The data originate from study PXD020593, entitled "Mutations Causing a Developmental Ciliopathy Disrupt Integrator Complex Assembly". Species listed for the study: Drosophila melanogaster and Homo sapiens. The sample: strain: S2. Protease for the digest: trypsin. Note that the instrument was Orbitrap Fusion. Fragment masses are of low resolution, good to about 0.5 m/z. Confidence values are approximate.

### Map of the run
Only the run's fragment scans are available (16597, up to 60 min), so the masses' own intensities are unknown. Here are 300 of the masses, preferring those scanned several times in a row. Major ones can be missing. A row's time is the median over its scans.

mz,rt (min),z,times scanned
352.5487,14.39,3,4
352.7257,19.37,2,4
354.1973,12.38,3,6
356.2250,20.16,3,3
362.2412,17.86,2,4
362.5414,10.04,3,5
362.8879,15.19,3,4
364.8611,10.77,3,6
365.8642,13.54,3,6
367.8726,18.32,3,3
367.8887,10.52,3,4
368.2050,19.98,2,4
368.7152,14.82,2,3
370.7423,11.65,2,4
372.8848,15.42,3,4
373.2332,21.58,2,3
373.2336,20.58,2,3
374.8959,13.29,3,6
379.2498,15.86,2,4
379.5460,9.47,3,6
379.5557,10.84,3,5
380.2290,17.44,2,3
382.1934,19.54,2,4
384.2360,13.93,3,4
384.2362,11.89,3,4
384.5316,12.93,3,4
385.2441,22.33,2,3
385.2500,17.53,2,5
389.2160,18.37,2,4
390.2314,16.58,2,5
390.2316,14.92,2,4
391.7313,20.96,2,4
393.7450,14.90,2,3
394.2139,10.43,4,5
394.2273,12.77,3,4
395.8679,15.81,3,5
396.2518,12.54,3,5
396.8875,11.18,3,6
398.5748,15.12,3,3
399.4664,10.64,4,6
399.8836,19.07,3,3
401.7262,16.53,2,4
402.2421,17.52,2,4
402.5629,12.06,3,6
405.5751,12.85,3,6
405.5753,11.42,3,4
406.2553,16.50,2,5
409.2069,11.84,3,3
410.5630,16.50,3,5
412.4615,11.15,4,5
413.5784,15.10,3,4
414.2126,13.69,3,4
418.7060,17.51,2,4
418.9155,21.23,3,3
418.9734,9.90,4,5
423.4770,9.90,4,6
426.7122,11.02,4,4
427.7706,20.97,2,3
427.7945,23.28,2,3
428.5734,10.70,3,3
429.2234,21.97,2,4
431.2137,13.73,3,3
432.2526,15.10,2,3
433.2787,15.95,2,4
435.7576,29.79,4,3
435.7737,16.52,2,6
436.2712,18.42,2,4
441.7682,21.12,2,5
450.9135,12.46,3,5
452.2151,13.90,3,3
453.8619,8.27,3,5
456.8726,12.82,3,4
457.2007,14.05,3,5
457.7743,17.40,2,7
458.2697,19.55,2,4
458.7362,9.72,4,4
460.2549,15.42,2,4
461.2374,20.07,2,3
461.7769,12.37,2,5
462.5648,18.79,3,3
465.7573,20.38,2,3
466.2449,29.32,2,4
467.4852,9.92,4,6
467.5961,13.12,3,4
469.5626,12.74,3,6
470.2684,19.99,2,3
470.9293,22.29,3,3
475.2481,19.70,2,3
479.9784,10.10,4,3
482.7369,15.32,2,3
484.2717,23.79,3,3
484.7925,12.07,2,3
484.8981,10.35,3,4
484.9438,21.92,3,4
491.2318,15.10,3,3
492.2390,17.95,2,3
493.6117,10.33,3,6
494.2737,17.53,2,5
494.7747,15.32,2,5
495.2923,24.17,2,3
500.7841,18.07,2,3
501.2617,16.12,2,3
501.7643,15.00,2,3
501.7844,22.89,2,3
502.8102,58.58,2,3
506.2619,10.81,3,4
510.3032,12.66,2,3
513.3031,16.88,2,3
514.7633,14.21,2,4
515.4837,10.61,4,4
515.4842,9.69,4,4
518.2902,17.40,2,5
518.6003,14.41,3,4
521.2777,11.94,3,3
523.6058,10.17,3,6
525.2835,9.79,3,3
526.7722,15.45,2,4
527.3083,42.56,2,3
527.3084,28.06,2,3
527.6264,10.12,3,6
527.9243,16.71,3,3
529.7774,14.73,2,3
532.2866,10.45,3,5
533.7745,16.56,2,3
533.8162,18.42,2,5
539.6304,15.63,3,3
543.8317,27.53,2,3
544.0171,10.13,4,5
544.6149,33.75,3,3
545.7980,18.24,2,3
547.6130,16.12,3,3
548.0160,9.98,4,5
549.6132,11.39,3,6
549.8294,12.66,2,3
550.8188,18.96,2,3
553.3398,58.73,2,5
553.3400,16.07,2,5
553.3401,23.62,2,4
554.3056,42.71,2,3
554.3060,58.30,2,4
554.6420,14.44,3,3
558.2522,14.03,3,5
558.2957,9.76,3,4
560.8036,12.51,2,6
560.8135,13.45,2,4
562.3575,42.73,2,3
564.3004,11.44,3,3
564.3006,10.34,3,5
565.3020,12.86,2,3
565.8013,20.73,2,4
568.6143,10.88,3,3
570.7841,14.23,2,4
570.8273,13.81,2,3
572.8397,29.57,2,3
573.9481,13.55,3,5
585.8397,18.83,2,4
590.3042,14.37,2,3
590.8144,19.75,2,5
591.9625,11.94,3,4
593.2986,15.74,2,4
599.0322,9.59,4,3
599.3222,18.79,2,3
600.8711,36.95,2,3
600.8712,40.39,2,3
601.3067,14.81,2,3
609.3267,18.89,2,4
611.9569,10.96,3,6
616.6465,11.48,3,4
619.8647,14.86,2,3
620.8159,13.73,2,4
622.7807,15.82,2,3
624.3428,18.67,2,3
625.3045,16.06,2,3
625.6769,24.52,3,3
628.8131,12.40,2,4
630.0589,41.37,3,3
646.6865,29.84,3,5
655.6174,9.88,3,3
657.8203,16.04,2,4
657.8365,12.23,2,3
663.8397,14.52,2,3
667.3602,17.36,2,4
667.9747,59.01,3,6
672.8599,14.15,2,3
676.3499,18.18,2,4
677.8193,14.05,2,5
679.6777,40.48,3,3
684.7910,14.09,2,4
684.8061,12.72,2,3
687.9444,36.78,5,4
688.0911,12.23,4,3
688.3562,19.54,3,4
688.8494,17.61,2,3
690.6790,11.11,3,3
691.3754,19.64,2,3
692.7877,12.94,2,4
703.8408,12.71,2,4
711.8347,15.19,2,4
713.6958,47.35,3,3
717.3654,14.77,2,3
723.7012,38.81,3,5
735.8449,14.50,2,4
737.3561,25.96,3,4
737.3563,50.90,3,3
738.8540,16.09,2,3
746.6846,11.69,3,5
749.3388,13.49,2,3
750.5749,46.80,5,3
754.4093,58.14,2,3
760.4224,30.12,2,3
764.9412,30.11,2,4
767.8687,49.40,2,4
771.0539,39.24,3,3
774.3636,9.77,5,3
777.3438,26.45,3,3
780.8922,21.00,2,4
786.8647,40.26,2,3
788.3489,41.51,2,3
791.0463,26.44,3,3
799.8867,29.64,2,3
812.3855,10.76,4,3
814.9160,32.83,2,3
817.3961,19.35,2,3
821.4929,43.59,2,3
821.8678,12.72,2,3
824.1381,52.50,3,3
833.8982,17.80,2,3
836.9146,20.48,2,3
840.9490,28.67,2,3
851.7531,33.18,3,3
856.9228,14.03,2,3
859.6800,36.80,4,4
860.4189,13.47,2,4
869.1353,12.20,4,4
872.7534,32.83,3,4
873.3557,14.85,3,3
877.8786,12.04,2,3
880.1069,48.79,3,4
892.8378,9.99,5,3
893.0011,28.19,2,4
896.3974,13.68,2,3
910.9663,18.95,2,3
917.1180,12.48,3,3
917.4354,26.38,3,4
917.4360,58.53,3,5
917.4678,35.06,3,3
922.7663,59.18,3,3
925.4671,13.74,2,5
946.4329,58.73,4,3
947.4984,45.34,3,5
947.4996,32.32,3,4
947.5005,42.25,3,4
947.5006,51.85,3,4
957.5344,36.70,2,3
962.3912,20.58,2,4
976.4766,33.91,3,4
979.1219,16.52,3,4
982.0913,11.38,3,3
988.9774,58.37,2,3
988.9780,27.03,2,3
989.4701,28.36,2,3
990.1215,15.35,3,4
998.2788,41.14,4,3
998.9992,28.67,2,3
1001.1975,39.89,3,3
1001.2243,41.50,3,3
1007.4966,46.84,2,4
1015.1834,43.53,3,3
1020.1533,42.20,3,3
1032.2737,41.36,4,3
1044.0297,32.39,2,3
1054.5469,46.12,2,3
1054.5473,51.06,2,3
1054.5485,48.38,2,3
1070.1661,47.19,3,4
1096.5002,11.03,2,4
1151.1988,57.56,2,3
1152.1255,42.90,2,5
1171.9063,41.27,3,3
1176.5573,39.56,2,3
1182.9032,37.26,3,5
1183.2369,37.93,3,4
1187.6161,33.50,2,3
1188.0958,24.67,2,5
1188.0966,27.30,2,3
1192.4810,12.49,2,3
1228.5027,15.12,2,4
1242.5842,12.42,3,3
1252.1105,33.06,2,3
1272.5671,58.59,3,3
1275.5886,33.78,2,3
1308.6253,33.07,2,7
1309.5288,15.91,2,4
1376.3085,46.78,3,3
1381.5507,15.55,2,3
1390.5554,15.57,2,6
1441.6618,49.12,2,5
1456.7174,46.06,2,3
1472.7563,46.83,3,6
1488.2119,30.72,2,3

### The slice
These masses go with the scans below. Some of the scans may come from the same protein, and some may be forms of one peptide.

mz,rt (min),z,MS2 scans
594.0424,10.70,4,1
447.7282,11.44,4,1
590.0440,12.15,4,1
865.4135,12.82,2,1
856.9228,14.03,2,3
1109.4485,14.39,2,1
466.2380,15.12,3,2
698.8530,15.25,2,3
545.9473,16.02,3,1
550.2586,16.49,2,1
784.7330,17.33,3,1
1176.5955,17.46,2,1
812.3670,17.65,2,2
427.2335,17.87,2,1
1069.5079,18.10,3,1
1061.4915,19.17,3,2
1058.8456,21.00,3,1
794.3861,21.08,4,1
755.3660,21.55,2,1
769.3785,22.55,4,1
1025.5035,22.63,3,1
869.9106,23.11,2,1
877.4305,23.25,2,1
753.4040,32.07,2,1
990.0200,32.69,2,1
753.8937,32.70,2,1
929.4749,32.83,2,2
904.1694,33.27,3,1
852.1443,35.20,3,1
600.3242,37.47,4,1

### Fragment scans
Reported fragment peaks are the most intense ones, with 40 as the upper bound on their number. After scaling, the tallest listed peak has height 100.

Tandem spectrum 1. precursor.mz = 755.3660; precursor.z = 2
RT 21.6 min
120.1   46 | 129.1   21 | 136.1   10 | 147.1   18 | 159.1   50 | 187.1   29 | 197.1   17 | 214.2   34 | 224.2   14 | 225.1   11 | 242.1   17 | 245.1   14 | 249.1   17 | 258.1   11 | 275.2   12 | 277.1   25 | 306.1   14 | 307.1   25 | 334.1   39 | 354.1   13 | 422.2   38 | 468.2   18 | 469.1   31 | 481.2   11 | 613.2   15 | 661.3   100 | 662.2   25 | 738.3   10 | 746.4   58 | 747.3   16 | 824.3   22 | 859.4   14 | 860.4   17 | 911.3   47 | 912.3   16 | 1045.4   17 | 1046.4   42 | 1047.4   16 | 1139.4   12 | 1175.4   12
Peak assignments: 147.1 y1 +K; 307.1 y2 +C(cam); 661.3 y6; 824.3 y7 +Y; 911.3 y8 +S; 1139.4 y10 +DI; 242.1 b2 +QL; 129.1 y1-H2O; 224.2 b2-H2O; 354.1 b3-NH3; 468.2 b4-H2O; 469.1 b4-NH3; 214.2 a2; 746.4 prec-H2O++; 136.1 imm. Y; 662.2 y6 isotope; 912.3 y8 isotope
Proposed peptide: QLEDISYPGSIC(cam)K (0.99)

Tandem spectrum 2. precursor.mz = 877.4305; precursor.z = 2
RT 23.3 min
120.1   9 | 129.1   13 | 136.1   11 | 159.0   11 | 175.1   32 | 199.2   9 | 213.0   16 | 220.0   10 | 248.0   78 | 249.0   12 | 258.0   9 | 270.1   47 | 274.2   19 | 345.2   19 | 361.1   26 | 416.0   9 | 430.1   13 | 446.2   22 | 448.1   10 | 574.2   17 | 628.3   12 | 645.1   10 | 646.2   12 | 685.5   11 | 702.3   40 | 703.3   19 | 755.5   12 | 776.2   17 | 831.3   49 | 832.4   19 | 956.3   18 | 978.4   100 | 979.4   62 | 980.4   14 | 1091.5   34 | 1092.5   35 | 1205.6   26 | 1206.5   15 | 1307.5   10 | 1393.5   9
Peak assignments: 175.1 y1 +R; 274.2 y2 +V; 345.2 y3 +A; 446.2 y4 +T; 574.2 y5 +Q; 702.3 y6 +Q; 831.3 y7 +E; 416.0 y7++; 978.4 y8 +F; 1091.5 y9 +L; 1205.6 y10 +N; 1393.5 y12 +ST; 248.0 b2 +SC(cam); 361.1 b3 +L; 448.1 b4 +S; 776.2 b7 +TNL; 430.1 b4-H2O; 645.1 b6-H2O; 646.2 b6-NH3; 220.0 a2; 120.1 imm. F; 703.3 y6 isotope; 832.4 y7 isotope; 979.4 y8 isotope; 1206.5 y10 isotope
Proposed peptide: SC(cam)LSTNLFEQQTAVR (0.99)

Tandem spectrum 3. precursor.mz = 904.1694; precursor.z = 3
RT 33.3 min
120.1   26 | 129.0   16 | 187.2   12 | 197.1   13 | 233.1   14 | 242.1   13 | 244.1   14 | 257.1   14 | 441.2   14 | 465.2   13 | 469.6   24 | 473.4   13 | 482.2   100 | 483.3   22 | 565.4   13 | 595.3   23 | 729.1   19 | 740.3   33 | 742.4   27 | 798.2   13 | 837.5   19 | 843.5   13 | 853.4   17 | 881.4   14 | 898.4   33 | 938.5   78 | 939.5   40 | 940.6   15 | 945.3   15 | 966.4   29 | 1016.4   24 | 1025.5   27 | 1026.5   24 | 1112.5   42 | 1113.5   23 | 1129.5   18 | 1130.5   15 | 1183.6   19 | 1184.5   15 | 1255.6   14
Peak assignments: 482.2 y4; 595.3 y5 +L; 742.4 y6 +F; 938.5 y8 +PV; 469.6 y8++; 1025.5 y9 +S; 1112.5 y10 +S; 1183.6 y11 +A; 798.2 b7; 945.3 b8 +F; 473.4 b8++; 1016.4 b9 +A; 1129.5 b10 +I; 565.4 b10++; 729.1 b13++ +QQA; 843.5 b16++ +AAS; 465.2 y4-NH3; 898.4 prec-H2O+++; 120.1 imm. F; 483.3 y4 isotope; 939.5 y8 isotope; 1113.5 y10 isotope; 1130.5 b10 isotope; 1184.5 y11 isotope
Proposed peptide: LAKENELFAIQQAAASSPVFLPPLR (0.99)

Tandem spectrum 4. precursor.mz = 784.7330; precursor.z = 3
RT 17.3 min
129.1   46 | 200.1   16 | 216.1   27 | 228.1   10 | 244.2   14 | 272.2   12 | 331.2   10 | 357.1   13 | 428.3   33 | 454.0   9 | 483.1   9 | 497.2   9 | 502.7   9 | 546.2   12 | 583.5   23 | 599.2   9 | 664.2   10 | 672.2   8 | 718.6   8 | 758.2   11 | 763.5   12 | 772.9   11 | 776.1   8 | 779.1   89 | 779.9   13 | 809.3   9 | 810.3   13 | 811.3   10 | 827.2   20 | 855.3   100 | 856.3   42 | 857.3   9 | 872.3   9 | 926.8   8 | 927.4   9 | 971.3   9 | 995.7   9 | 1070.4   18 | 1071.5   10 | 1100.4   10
Peak assignments: 244.2 y2 +PK; 331.2 y3 +S; 546.2 y5 +SQ; 758.2 y7 +PD; 855.3 y8 +P; 428.3 y8++; 1070.4 y10 +SK; 763.5 y15++; 927.4 y18++ +VDL; 995.7 y19++ +H; 664.2 y19+++; 718.6 y20+++ +Y; 200.1 b2 +QA; 599.2 b5 +YHV; 827.2 b7 +DL; 129.1 y1-H2O; 483.1 b4-NH3; 809.3 b7-H2O; 810.3 b7-NH3; 583.5 b11-H2O++; 779.1 prec-H2O+++; 856.3 y8 isotope; 1071.5 y10 isotope
Proposed peptide: QAYHVDLPSATVSKPPDSQSPK (0.99)

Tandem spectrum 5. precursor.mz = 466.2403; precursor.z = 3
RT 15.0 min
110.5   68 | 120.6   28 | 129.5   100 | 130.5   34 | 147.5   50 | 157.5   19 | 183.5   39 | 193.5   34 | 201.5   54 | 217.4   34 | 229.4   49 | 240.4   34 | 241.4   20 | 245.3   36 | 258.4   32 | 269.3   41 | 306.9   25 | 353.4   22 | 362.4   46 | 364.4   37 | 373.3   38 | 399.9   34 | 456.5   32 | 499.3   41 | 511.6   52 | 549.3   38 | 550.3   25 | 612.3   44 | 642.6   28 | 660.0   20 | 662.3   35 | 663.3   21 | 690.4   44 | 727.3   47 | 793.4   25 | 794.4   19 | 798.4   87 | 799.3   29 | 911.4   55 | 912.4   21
Peak assignments: 362.4 y3 +SQK; 499.3 y4 +H; 612.3 y5 +L; 306.9 y5++; 727.3 y6 +D; 364.4 y6++; 798.4 y7 +A; 399.9 y7++; 911.4 y8 +L; 456.5 y8++; 642.6 y11++ +DEQ; 799.3 y7 isotope; 912.4 y8 isotope
Proposed peptide: LDEQLADLHSQK (0.99)

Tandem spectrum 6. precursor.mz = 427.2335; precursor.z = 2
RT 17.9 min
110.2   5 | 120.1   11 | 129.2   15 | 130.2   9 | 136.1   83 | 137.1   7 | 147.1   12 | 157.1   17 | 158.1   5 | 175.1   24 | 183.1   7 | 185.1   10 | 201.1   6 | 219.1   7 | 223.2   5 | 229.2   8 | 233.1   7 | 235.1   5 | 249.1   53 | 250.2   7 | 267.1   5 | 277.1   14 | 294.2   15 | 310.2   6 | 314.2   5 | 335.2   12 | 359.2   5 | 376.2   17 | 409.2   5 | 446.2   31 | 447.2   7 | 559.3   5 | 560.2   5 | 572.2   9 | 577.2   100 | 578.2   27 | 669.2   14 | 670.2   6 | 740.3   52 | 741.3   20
Peak assignments: 175.1 y1 +R; 359.2 y3 +LA; 446.2 y4 +S; 577.2 y5 +M; 740.3 y6 +Y; 277.1 b2 +IY; 157.1 y1-H2O; 229.2 y2-NH3; 559.3 y5-H2O; 560.2 y5-NH3; 249.1 a2; 136.1 imm. Y; 447.2 y4 isotope; 578.2 y5 isotope; 741.3 y6 isotope
Proposed peptide: IYMSLAR (0.99)

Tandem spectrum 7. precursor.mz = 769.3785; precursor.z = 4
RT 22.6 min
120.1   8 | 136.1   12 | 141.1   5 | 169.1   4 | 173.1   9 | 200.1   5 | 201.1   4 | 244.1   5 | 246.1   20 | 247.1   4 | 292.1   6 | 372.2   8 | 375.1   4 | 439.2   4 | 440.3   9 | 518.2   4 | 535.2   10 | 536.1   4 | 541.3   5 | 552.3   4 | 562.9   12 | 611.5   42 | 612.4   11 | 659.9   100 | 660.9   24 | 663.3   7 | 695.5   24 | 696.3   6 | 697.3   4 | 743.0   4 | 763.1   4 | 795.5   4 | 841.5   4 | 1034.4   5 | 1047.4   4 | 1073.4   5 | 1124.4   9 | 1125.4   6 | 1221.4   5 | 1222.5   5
Peak assignments: 246.1 y2 +AR; 1124.4 y10; 562.9 y10++; 1221.4 y11 +P; 611.5 y11++; 659.9 y12++ +P; 695.5 y13++ +A; 795.5 y15++ +TV; 173.1 b2 +TA; 244.1 b3 +A; 372.2 b4 +Q; 535.2 b5 +Y; 1047.4 b11; 518.2 b5-NH3; 120.1 imm. F; 136.1 imm. Y; 536.1 b5 isotope; 1125.4 y10 isotope
Proposed peptide: TAAQYPGTGTVFYQTVAPPPTTQHQADAR (0.99)

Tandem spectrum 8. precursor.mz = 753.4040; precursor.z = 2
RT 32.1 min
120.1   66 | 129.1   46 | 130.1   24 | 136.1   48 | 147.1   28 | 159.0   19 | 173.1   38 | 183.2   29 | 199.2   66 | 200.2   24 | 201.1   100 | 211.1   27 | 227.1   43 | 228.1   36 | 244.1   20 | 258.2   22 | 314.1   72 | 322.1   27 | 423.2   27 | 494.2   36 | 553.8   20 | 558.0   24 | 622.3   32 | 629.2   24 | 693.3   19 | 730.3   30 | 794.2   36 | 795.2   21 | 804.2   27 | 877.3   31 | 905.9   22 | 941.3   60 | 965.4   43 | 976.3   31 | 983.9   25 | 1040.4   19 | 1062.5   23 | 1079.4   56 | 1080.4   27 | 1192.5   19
Peak assignments: 147.1 y1 +K; 423.2 y3 +YL; 494.2 y4 +A; 965.4 y8; 1079.4 y9 +N; 1192.5 y10 +L; 201.1 b2 +AE; 314.1 b3 +L; 129.1 y1-H2O; 1062.5 y9-NH3; 183.2 b2-H2O; 173.1 a2; 136.1 imm. Y; 159.0 imm. W; 1080.4 y9 isotope
Proposed peptide: AELLNGWDLAYLK (0.99)

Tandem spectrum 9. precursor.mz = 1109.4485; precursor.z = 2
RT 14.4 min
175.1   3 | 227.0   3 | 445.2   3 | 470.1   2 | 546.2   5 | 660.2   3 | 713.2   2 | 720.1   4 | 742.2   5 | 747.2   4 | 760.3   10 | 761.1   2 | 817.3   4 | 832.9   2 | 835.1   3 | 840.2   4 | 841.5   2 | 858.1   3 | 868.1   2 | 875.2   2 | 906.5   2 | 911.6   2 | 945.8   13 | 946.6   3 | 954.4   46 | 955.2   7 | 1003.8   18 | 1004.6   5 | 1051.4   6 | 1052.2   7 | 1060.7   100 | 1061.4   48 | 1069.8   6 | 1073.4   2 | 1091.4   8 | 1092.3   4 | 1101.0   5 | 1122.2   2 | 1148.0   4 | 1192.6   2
Peak assignments: nothing assigned
Proposed peptide: unidentified

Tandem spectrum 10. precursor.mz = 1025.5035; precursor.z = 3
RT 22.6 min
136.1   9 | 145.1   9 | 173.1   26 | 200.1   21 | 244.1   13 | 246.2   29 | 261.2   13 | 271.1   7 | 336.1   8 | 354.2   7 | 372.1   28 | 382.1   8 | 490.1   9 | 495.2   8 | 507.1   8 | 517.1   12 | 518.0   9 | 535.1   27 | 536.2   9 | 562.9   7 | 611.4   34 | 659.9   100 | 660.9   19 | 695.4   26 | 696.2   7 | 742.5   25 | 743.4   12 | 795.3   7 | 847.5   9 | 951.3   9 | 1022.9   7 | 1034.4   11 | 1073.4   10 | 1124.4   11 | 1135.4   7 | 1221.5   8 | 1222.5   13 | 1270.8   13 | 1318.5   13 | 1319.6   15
Same neutral mass as scan 7, in a different charge state and at about the same time. Shared peaks include that scan's y2, y10, y10++, y11, y11++, y12++, y13++ and y15++.
Peak assignments: 246.2 y2 +AR; 1124.4 y10; 562.9 y10++; 1221.5 y11 +P; 611.4 y11++; 1318.5 y12 +P; 659.9 y12++; 695.4 y13++ +A; 795.3 y15++ +TV; 1222.5 y23++; 1270.8 y24++ +P; 173.1 b2 +TA; 244.1 b3 +A; 372.1 b4 +Q; 535.1 b5 +Y; 354.2 b4-H2O; 517.1 b5-H2O; 145.1 a2; 507.1 a5; 847.5 b9 or y24+++; 136.1 imm. Y; 536.2 b5 isotope
Proposed peptide: TAAQYPGTGTVFYQTVAPPPTTQHQADAR (0.90)

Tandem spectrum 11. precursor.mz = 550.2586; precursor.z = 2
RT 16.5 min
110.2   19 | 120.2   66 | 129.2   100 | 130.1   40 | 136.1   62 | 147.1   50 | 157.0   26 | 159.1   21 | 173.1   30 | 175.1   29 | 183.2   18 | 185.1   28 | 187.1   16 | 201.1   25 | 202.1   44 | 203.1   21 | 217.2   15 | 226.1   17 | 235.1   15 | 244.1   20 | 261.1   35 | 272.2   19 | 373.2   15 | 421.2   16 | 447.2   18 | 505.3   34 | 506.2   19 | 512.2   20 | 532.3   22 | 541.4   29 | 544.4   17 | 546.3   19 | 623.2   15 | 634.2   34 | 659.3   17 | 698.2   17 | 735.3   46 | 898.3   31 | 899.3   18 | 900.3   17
Peak assignments: 147.1 y1 +K; 261.1 y2 +N; 505.3 y4 +ML; 634.2 y5 +E; 735.3 y6 +T; 898.3 y7 +Y; 202.1 b2 +SN; 129.2 y1-H2O; 244.1 y2-NH3; 185.1 b2-NH3; 541.4 prec-H2O++; 136.1 imm. Y; 899.3 y7 isotope
Proposed peptide: SNYTEMLNK (0.99)

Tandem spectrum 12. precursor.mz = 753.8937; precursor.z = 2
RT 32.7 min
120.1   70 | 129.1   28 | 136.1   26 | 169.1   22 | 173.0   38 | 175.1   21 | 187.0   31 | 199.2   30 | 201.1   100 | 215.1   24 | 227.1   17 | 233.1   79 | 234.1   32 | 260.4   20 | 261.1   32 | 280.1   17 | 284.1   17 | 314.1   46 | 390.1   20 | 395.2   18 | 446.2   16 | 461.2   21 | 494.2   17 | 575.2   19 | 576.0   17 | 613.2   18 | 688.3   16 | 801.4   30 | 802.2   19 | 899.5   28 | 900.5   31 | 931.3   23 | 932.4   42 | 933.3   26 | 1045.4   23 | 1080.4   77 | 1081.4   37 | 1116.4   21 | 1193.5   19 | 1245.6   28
Compared with scan 8, this peptide measures about 0.98 Da heavier. Recurring here: scan 8's b2, b3 and y4.
Peak assignments: 260.4 y2 +LK; 494.2 y4 +AY; 1080.4 y9; 1193.5 y10 +L; 201.1 b2 +AE; 314.1 b3 +L; 900.5 b8; 129.1 y1-H2O; 173.0 a2; 136.1 imm. Y; 1081.4 y9 isotope
Proposed peptide: AELLN(deam)GWDLAYLK (0.95)

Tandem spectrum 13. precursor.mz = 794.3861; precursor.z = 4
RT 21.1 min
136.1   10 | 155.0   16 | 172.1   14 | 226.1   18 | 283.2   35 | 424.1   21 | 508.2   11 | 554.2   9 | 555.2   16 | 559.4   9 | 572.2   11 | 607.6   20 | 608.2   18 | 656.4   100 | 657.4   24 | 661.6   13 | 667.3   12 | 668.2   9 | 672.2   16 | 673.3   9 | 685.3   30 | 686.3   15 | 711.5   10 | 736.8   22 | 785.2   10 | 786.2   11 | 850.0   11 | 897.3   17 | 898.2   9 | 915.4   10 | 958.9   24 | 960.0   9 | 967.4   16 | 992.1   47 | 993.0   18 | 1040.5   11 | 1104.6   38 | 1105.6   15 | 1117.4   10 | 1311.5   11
Peak assignments: 1117.4 y9; 1311.5 y11 +PP; 656.4 y11++; 992.1 y19++; 661.6 y19+++; 1104.6 y22++ +PGA; 736.8 y22+++; 572.2 b5; 685.3 b6 +L; 967.4 b9 +PGQ; 424.1 b4-NH3; 554.2 b5-H2O; 555.2 b5-NH3; 667.3 b6-H2O; 136.1 imm. Y; 686.3 b6 isotope
Proposed peptide: QQLAMLPGQPGAPSGSGSAQPPPGQQMHYTR (0.60); alternatively other (0.40)

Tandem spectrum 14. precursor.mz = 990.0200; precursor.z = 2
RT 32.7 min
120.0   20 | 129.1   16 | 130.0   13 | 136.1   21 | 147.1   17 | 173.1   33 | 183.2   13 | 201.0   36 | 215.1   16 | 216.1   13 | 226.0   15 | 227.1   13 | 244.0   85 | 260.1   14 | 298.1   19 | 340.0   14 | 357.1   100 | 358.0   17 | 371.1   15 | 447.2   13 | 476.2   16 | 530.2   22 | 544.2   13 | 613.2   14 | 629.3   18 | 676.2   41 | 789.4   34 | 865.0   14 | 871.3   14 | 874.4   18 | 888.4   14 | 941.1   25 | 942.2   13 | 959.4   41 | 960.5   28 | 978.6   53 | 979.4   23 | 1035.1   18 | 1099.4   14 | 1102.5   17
Peak assignments: 147.1 y1 +K; 260.1 y2 +I; 476.2 y4 +TD; 676.2 y6 +SL; 789.4 y7 +I; 888.4 y8 +V; 959.4 y9 +A; 244.0 b2 +NE; 357.1 b3 +L; 129.1 y1-H2O; 226.0 b2-H2O; 340.0 b3-NH3; 120.0 imm. F; 358.0 b3 isotope; 960.5 y9 isotope
Proposed peptide: NELFSSENVAVISLTDIK (0.99)

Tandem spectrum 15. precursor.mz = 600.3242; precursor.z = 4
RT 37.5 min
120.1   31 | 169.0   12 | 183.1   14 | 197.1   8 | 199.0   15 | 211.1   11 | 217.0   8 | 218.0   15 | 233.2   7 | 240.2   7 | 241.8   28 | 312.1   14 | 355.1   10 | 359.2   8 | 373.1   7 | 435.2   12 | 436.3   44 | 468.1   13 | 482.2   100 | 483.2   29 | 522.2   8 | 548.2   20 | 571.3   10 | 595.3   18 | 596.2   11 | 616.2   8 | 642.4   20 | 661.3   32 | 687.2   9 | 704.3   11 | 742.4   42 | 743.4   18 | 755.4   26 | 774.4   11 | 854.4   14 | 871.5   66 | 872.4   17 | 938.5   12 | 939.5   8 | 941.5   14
Against scan 3, the neutral mass is about 312.22 Da lighter. The peaks in common include scan 3's y4, y5, y6 and y8. Shifted by that mass: that scan's b9 to 704.3 (b6 here).
Peak assignments: 482.2 y4; 241.8 y4++; 595.3 y5 +L; 742.4 y6 +F; 938.5 y8 +PV; 373.1 b3 +ENE; 704.3 b6 +LFA; 355.1 b3-H2O; 468.1 b4-H2O; 616.2 b5-NH3; 687.2 b13++ or b6-NH3; 120.1 imm. F; 483.2 y4 isotope; 743.4 y6 isotope; 939.5 y8 isotope
Proposed peptide: ENELFAIQQAAASSPVFLPPLR (0.90)

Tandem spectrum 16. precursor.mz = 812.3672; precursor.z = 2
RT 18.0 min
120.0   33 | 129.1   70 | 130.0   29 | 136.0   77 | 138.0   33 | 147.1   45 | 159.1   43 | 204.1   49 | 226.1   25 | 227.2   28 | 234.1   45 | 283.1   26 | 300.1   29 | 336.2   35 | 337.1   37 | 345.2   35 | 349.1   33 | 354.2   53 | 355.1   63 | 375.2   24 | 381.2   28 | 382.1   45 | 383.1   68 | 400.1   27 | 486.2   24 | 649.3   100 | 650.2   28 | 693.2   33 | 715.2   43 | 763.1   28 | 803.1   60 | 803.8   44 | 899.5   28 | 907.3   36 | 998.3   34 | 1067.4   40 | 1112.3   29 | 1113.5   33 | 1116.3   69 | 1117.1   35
Peak assignments: nothing assigned
Proposed peptide: unidentified

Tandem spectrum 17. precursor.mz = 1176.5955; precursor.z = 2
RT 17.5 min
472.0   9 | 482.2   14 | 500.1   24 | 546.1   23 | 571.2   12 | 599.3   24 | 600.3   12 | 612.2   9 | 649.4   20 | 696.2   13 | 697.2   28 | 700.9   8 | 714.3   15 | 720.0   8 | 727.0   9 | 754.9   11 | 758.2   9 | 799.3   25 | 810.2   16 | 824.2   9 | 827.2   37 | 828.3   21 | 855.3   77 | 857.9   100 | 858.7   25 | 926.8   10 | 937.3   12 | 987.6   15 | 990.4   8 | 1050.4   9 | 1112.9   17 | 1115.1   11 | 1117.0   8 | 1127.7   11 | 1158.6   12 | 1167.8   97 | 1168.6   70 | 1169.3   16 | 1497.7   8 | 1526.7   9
Same neutral mass as scan 4, at another charge and at about the same time. Shared peaks include that scan's b5, b7, y5, y7 and y8.
Peak assignments: 546.1 y5; 758.2 y7 +PD; 855.3 y8 +P; 926.8 y18++; 500.1 b4; 599.3 b5 +V; 714.3 b6 +D; 827.2 b7 +L; 1497.7 b14; 482.2 b4-H2O; 696.2 b6-H2O; 697.2 b6-NH3; 810.2 b7-NH3; 472.0 a4; 571.2 a5; 799.3 a7; 1167.8 prec-H2O++; 1168.6 prec-NH3++; 600.3 b5 isotope; 828.3 b7 isotope
Proposed peptide: QAYHVDLPSATVSKPPDSQSPK (0.90)

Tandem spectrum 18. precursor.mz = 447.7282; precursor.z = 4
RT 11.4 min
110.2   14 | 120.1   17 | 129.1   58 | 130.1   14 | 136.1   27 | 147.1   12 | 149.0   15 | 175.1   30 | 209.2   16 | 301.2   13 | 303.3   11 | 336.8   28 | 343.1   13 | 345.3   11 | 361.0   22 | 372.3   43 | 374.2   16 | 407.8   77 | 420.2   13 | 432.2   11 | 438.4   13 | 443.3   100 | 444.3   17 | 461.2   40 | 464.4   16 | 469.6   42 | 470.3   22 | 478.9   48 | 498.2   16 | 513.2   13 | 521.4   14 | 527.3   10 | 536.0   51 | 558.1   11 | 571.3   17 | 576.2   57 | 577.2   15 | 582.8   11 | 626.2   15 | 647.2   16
Peak assignments: 175.1 y1 +R; 303.3 y2 +Q; 374.2 y3 +A; 461.2 y4 +S; 576.2 y5 +D; 647.2 y6 +A; 209.2 b2 +HA; 464.4 b5 +ALA; 301.2 b6++ +H; 336.8 b7++ +A; 372.3 b8++ +A; 407.8 b9++ +A; 478.9 b11++ +AA; 536.0 b12++ +N; 571.3 b13++ +A; 577.2 y5 isotope
Proposed peptide: HAALAHAAAAANAADSAQR (0.99)

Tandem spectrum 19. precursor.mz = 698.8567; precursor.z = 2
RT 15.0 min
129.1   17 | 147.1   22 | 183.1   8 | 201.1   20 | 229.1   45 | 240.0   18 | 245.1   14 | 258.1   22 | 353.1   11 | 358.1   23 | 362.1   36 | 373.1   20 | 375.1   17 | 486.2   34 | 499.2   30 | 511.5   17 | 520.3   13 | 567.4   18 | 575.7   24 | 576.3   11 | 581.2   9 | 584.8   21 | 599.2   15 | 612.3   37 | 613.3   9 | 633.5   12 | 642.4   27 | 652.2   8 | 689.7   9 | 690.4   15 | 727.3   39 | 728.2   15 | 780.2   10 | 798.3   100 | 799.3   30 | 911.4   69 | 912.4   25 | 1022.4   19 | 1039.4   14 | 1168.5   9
The same neutral mass as scan 5, at another charge and at about the same time. The peaks in common include scan 5's y3, y4, y5, y6, y7, y8 and y11++.
Peak assignments: 147.1 y1 +K; 362.1 y3 +SQ; 499.2 y4 +H; 612.3 y5 +L; 727.3 y6 +D; 798.3 y7 +A; 911.4 y8 +L; 1039.4 y9 +Q; 520.3 y9++; 1168.5 y10 +E; 584.8 y10++; 642.4 y11++ +D; 229.1 b2 +LD; 358.1 b3 +E; 486.2 b4 +Q; 599.2 b5 +L; 129.1 y1-H2O; 258.1 y2-NH3; 1022.4 y9-NH3; 581.2 b5-H2O; 652.2 b6-H2O; 201.1 a2; 689.7 prec-H2O++; 613.3 y5 isotope; 728.2 y6 isotope; 799.3 y7 isotope; 912.4 y8 isotope
Proposed peptide: LDEQLADLHSQK (0.99)

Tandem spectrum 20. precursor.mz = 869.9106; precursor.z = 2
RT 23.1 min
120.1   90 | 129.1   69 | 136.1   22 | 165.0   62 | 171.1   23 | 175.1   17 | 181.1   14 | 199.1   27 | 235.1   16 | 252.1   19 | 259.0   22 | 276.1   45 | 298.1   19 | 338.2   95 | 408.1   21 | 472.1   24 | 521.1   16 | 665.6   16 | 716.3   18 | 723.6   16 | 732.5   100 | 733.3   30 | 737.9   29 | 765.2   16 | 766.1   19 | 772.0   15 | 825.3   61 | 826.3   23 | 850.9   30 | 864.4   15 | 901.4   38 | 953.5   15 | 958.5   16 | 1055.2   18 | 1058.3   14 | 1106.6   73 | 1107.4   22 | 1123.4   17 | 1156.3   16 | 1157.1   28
Peak assignments: 408.1 y3 +C(cam)TK; 521.1 y4 +L; 765.2 y6 +LM; 1123.4 y9 +NDE; 732.5 y13++; 276.1 b2 +FQ; 129.1 y1-H2O; 723.6 y13-H2O++; 259.0 b2-NH3
Proposed peptide: FQPTAANDELMLC(cam)TK (0.90)

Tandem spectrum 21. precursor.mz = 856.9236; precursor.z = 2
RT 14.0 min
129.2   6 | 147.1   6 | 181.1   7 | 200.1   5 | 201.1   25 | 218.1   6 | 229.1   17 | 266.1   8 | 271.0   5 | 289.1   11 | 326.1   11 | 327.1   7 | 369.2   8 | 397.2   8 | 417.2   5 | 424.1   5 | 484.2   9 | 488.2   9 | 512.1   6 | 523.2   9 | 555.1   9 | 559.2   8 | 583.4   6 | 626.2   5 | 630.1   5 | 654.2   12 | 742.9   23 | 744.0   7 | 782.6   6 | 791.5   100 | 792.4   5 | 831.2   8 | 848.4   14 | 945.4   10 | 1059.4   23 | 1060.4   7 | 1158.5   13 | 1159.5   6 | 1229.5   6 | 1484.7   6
Peak assignments: 147.1 y1 +K; 218.1 y2 +A; 289.1 y3 +A; 417.2 y4 +Q; 488.2 y5 +A; 559.2 y6 +A; 630.1 y7 +A; 831.2 y9 +SN; 945.4 y10 +N; 1059.4 y11 +N; 1158.5 y12 +V; 1229.5 y13 +A; 1484.7 y16 +PAS; 742.9 y16++; 791.5 y17++ +P; 229.1 b2 +MP; 326.1 b3 +P; 397.2 b4 +A; 484.2 b5 +S; 555.1 b6 +A; 654.2 b7 +V; 129.2 y1-H2O; 200.1 y2-H2O; 271.0 y3-H2O; 369.2 a4; 626.2 a7; 201.1 a2 or y2-NH3; 1060.4 y11 isotope; 1159.5 y12 isotope
Proposed peptide: MPPASAVNNSNAAAQAAK (0.99)

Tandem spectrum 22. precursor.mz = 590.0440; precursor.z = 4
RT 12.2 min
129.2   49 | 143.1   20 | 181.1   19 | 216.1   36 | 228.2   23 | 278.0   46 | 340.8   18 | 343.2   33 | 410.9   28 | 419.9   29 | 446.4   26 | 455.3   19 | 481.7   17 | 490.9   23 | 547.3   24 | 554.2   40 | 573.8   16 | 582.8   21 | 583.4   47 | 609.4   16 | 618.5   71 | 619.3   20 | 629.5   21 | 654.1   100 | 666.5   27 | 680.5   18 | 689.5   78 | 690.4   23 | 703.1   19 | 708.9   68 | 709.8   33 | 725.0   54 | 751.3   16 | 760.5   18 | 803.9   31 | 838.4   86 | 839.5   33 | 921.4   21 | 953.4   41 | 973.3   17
Peak assignments: 278.0 y2 +MK; 921.4 y7; 547.3 y9++ +TA; 582.8 y10++ +A; 618.5 y11++ +A; 654.1 y12++ +A; 689.5 y13++ +A; 725.0 y14++ +A; 760.5 y15++ +A; 803.9 y16++ +S; 629.5 y19+++ +HAA; 216.1 b2 +SQ; 340.8 b6++; 751.3 b7 +A; 838.4 b8 +S; 419.9 b8++; 490.9 b10++ +AA; 129.2 y1-H2O; 455.3 b9++ or b4-NH3; 609.4 b5 or y11-H2O++; 680.5 b6 or y13-H2O++
Proposed peptide: SQQQHAASAAAAAATAHQQHLMK (0.99)

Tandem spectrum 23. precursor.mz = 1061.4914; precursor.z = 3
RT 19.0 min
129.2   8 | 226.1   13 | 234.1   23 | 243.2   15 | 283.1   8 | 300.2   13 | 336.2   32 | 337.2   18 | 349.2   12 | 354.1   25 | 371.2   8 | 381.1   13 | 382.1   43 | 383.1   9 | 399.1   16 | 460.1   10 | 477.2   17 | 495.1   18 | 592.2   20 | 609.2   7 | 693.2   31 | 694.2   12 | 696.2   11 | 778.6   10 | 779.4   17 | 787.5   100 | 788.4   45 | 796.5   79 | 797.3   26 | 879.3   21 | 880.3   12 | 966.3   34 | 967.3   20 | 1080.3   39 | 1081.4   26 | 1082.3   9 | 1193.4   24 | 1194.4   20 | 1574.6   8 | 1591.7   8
Peak assignments: nothing assigned
Proposed peptide: no confident match

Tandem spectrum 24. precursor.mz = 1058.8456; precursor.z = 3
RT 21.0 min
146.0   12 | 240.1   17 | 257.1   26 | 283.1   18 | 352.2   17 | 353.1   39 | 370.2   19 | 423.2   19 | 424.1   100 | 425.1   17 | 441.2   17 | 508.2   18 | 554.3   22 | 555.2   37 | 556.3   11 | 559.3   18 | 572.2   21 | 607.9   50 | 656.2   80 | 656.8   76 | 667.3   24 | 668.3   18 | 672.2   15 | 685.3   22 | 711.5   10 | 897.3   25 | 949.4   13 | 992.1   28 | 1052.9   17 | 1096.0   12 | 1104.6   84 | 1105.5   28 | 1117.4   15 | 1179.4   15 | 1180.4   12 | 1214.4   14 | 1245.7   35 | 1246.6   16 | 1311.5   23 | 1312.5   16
Peak assignments: 1117.4 y9; 1214.4 y10 +P; 607.9 y10++; 1311.5 y11 +P; 992.1 y19++; 1104.6 y22++ +PGA; 1245.7 y25++ +PGQ; 257.1 b2 +QQ; 370.2 b3 +L; 441.2 b4 +A; 572.2 b5 +M; 685.3 b6 +L; 240.1 b2-NH3; 352.2 b3-H2O; 353.1 b3-NH3; 423.2 b4-H2O; 424.1 b4-NH3; 554.3 b5-H2O; 555.2 b5-NH3; 667.3 b6-H2O; 949.4 b9-H2O; 559.3 y4-NH3 or y9++; 1052.9 prec-H2O+++; 425.1 b4-NH3 isotope; 556.3 b5-NH3 isotope; 1312.5 y11 isotope
Proposed peptide: QQLAMLPGQPGAPSGSGSAQPPPGQQMHYTR (0.90)

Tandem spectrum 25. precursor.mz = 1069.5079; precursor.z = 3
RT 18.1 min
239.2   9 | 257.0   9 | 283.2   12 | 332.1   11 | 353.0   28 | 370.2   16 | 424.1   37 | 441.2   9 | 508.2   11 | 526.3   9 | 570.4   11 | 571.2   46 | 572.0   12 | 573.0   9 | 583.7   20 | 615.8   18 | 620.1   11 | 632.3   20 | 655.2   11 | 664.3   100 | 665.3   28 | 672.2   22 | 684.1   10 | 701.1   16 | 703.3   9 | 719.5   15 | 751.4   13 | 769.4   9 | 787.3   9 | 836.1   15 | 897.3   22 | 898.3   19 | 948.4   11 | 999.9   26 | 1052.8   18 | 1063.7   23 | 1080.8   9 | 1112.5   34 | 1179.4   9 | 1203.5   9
Relative to scan 24, this peptide measures about 31.99 Da heavier. Recurring here: scan 24's b2, b3 and b4.
Peak assignments: 615.8 y10++; 664.3 y11++ +P; 836.1 y15++; 999.9 y19++; 1112.5 y22++ +PGA; 257.0 b2 +QQ; 370.2 b3 +L; 441.2 b4 +A; 239.2 b2-H2O; 424.1 b4-NH3; 570.4 b5-H2O; 571.2 b5-NH3; 572.0 b5-NH3 isotope
Proposed peptide: QQLAM(ox)LPGQPGAPSGSGSAQPPPGQQM(ox)HYTR (0.90)

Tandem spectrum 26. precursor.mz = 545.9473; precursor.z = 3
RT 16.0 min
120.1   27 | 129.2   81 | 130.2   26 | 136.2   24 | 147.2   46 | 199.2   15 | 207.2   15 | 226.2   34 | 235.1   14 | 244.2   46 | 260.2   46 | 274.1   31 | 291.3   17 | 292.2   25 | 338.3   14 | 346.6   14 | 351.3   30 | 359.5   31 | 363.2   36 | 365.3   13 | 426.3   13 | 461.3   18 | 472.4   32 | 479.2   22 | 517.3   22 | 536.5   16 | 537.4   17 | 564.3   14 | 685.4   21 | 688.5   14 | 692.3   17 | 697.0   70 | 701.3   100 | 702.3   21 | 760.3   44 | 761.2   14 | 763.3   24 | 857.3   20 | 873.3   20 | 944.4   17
Peak assignments: 147.2 y1 +K; 244.2 y2 +P; 517.3 y4 +C(cam)L; 760.3 y6 +NE; 873.3 y7 +L; 944.4 y8 +A; 564.3 b5; 692.3 b6 +Q; 346.6 b6++; 763.3 b7 +A; 697.0 b12++; 129.2 y1-H2O; 761.2 y6 isotope
Proposed peptide: AQHLNQALNEC(cam)LPK (0.99)

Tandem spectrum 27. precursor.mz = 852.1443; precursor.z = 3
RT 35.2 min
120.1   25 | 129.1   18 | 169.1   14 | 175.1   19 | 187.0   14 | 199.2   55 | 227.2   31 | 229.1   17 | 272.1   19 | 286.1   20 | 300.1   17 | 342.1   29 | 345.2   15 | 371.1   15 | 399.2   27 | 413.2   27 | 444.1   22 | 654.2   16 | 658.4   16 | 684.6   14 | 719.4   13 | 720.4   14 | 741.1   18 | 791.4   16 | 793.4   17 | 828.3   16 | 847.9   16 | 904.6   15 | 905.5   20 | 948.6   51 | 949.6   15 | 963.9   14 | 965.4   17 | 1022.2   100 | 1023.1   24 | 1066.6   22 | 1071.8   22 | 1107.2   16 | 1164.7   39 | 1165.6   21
Peak assignments: 175.1 y1 +R; 345.2 y3 +AV; 286.1 y5++ +IL; 658.4 y6 +S; 828.3 y8 +GI; 965.4 y9 +H; 1066.6 y10 +T; 1165.6 y11 +V; 741.1 y14++ +SVE; 791.4 y15++ +T; 847.9 y16++ +L; 948.6 y18++ +SN; 1022.2 y19++ +F; 1071.8 y20++ +V; 1107.2 y21++ +A; 1164.7 y22++ +D; 227.2 b2 +II; 342.1 b3 +D; 413.2 b4 +A; 199.2 a2; 120.1 imm. F
Proposed peptide: IIDAVFSNLTSVEVTHGISILAVR (0.99)

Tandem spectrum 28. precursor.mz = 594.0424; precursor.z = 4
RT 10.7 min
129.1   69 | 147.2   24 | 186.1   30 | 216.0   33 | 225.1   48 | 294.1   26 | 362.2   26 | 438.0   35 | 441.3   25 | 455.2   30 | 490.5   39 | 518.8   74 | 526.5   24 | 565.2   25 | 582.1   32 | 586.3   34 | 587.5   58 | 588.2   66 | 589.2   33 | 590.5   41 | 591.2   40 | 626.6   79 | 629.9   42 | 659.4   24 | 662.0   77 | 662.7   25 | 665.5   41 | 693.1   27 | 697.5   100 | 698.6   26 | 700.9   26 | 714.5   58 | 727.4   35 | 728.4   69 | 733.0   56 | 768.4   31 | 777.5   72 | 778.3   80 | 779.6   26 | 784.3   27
Against scan 22, this peptide measures about 15.99 Da heavier. The peaks in common include scan 22's b2. Shifted by that mass, divided by the ion's charge: that scan's y2 to 294.1, y11++ to 626.6, y12++ to 662.0, y13++ to 697.5, y14++ to 733.0.
Peak assignments: 147.2 y1 +K; 294.1 y2 +M(ox); 626.6 y11++; 662.0 y12++ +A; 697.5 y13++ +A; 733.0 y14++ +A; 768.4 y15++ +A; 216.0 b2 +SQ; 526.5 b11++; 129.1 y1-H2O; 455.2 b4-NH3 or b9++
Proposed peptide: SQQQHAASAAAAAATAHQQHLM(ox)K (0.99)

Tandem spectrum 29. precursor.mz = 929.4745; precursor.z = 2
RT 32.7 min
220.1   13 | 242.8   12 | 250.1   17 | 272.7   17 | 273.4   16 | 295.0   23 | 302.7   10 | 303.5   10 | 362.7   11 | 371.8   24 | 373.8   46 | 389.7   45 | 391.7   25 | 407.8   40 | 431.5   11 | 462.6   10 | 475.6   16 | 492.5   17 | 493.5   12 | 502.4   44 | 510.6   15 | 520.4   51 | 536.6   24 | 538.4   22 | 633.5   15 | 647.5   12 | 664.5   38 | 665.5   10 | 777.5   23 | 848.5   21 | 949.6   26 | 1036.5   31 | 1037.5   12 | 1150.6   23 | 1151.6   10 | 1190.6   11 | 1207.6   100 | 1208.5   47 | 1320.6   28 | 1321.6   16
Peak assignments: 536.6 y4; 664.5 y5 +Q; 777.5 y6 +I; 848.5 y7 +A; 949.6 y8 +T; 475.6 y8++; 1036.5 y9 +S; 1150.6 y10 +N; 1207.6 y11 +G; 1320.6 y12 +I; 538.4 b5; 647.5 y5-NH3; 1190.6 y11-NH3; 520.4 b5-H2O; 633.5 b6-H2O; 665.5 y5 isotope; 1037.5 y9 isotope; 1151.6 y10 isotope; 1208.5 y11 isotope; 1321.6 y12 isotope
Proposed peptide: MSATFIGNSTAIQELFK (0.50); alternatively MASTFIGNSTAIQELFK (0.35); alternatively other (0.15)

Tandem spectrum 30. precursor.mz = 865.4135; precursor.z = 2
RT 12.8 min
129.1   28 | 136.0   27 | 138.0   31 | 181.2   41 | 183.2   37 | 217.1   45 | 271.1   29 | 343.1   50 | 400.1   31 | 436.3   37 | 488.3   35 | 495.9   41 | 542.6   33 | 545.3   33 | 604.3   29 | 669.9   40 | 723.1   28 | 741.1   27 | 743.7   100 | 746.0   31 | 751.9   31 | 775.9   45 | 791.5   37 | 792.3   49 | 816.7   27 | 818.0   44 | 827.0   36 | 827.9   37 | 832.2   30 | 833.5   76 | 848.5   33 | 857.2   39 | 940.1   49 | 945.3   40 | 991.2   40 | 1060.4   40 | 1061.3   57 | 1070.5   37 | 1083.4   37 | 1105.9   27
Peak assignments: 488.3 y5; 945.3 y10; 1060.4 y11 +N(deam); 129.1 y1-H2O; 271.1 y3-H2O; 217.1 a2
Proposed peptide: M(ox)PPASAVN(deam)NSNAAAQAAK (0.30); alternatively M(ox)PPASAVNNSN(deam)AAAQAAK (0.20); alternatively M(ox)PPASAVNN(deam)SNAAAQAAK (0.05); alternatively other (0.45)

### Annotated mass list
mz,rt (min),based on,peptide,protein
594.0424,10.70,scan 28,SQQQHAASAAAAAATAHQQHLM(ox)K,"Uncharacterized protein, isoform I (M9PGK3)"
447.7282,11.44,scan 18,HAALAHAAAAANAADSAQR,"Uncharacterized protein, isoform I (M9PGK3)"
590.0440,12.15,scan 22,SQQQHAASAAAAAATAHQQHLMK,"Uncharacterized protein, isoform I (M9PGK3)"
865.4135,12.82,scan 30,M(ox)PPASAVN(deam)NSNAAAQAAK (only a guess),"LD41464p (Q7JQT8), if the peptide is right"
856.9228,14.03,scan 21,MPPASAVNNSNAAAQAAK,LD41464p (Q7JQT8)
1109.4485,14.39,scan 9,unknown,-
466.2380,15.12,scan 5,LDEQLADLHSQK,LD41464p (Q7JQT8)
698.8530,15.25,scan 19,LDEQLADLHSQK,LD41464p (Q7JQT8)
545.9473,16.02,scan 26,AQHLNQALNEC(cam)LPK,omd
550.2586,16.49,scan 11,SNYTEMLNK,gag
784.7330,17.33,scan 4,QAYHVDLPSATVSKPPDSQSPK,LD41464p (Q7JQT8)
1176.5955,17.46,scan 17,QAYHVDLPSATVSKPPDSQSPK,LD41464p (Q7JQT8)
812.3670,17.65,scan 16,unknown,-
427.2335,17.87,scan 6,IYMSLAR,gag
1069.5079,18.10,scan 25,QQLAM(ox)LPGQPGAPSGSGSAQPPPGQQM(ox)HYTR,LD41464p (Q7JQT8)
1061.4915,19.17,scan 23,unknown,-
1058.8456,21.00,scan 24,QQLAMLPGQPGAPSGSGSAQPPPGQQMHYTR,LD41464p (Q7JQT8)
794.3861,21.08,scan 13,QQLAMLPGQPGAPSGSGSAQPPPGQQMHYTR (uncertain),"LD41464p (Q7JQT8), if the peptide is right"
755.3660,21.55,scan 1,QLEDISYPGSIC(cam)K,gag
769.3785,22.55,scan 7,TAAQYPGTGTVFYQTVAPPPTTQHQADAR,LD41464p (Q7JQT8)
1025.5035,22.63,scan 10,TAAQYPGTGTVFYQTVAPPPTTQHQADAR,LD41464p (Q7JQT8)
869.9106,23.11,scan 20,FQPTAANDELMLC(cam)TK,omd
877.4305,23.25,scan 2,SC(cam)LSTNLFEQQTAVR,omd
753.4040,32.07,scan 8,AELLNGWDLAYLK,"Uncharacterized protein, isoform I (M9PGK3)"
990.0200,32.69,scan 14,NELFSSENVAVISLTDIK,"Uncharacterized protein, isoform I (M9PGK3)"
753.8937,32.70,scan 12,AELLN(deam)GWDLAYLK,"Uncharacterized protein, isoform I (M9PGK3)"
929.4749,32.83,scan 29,MSATFIGNSTAIQELFK (only a guess),"betaTub56D (or a close relative), if the peptide is right"
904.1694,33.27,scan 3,LAKENELFAIQQAAASSPVFLPPLR,LD41464p (Q7JQT8)
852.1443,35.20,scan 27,IIDAVFSNLTSVEVTHGISILAVR,vir
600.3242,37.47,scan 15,ENELFAIQQAAASSPVFLPPLR,LD41464p (Q7JQT8)

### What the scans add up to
- Scans 1, 6 and 11: 3 peptides of Gag protein (gag, O96739). These scans cover residues 110-122, 148-156 and 170-176 of its 347 residues.
- Scans 2, 20 and 26: 3 peptides of Integrator complex subunit 5 (omd, Q9VFS6). These scans cover residues 390-404, 511-524 and 857-871 of its 994 residues.
- Scans 3, 4, 5, 7, 10, 15, 17, 19, 21, 24 and 25: 7 peptides of LD41464p (Dmel\CG17002, Q7JQT8). These scans cover residues 1-18, 78-89, 109-133, 196-224, 237-258 and 388-418 of its 421 residues. Scans 13 and 30 may belong here too.
- Scans 8, 12, 14, 18, 22 and 28: 4 peptides of Uncharacterized protein, isoform I (Dmel\CG43736, M9PGK3). These scans cover residues 307-319, 329-346, 434-456 and 1221-1239 of its 1367 residues.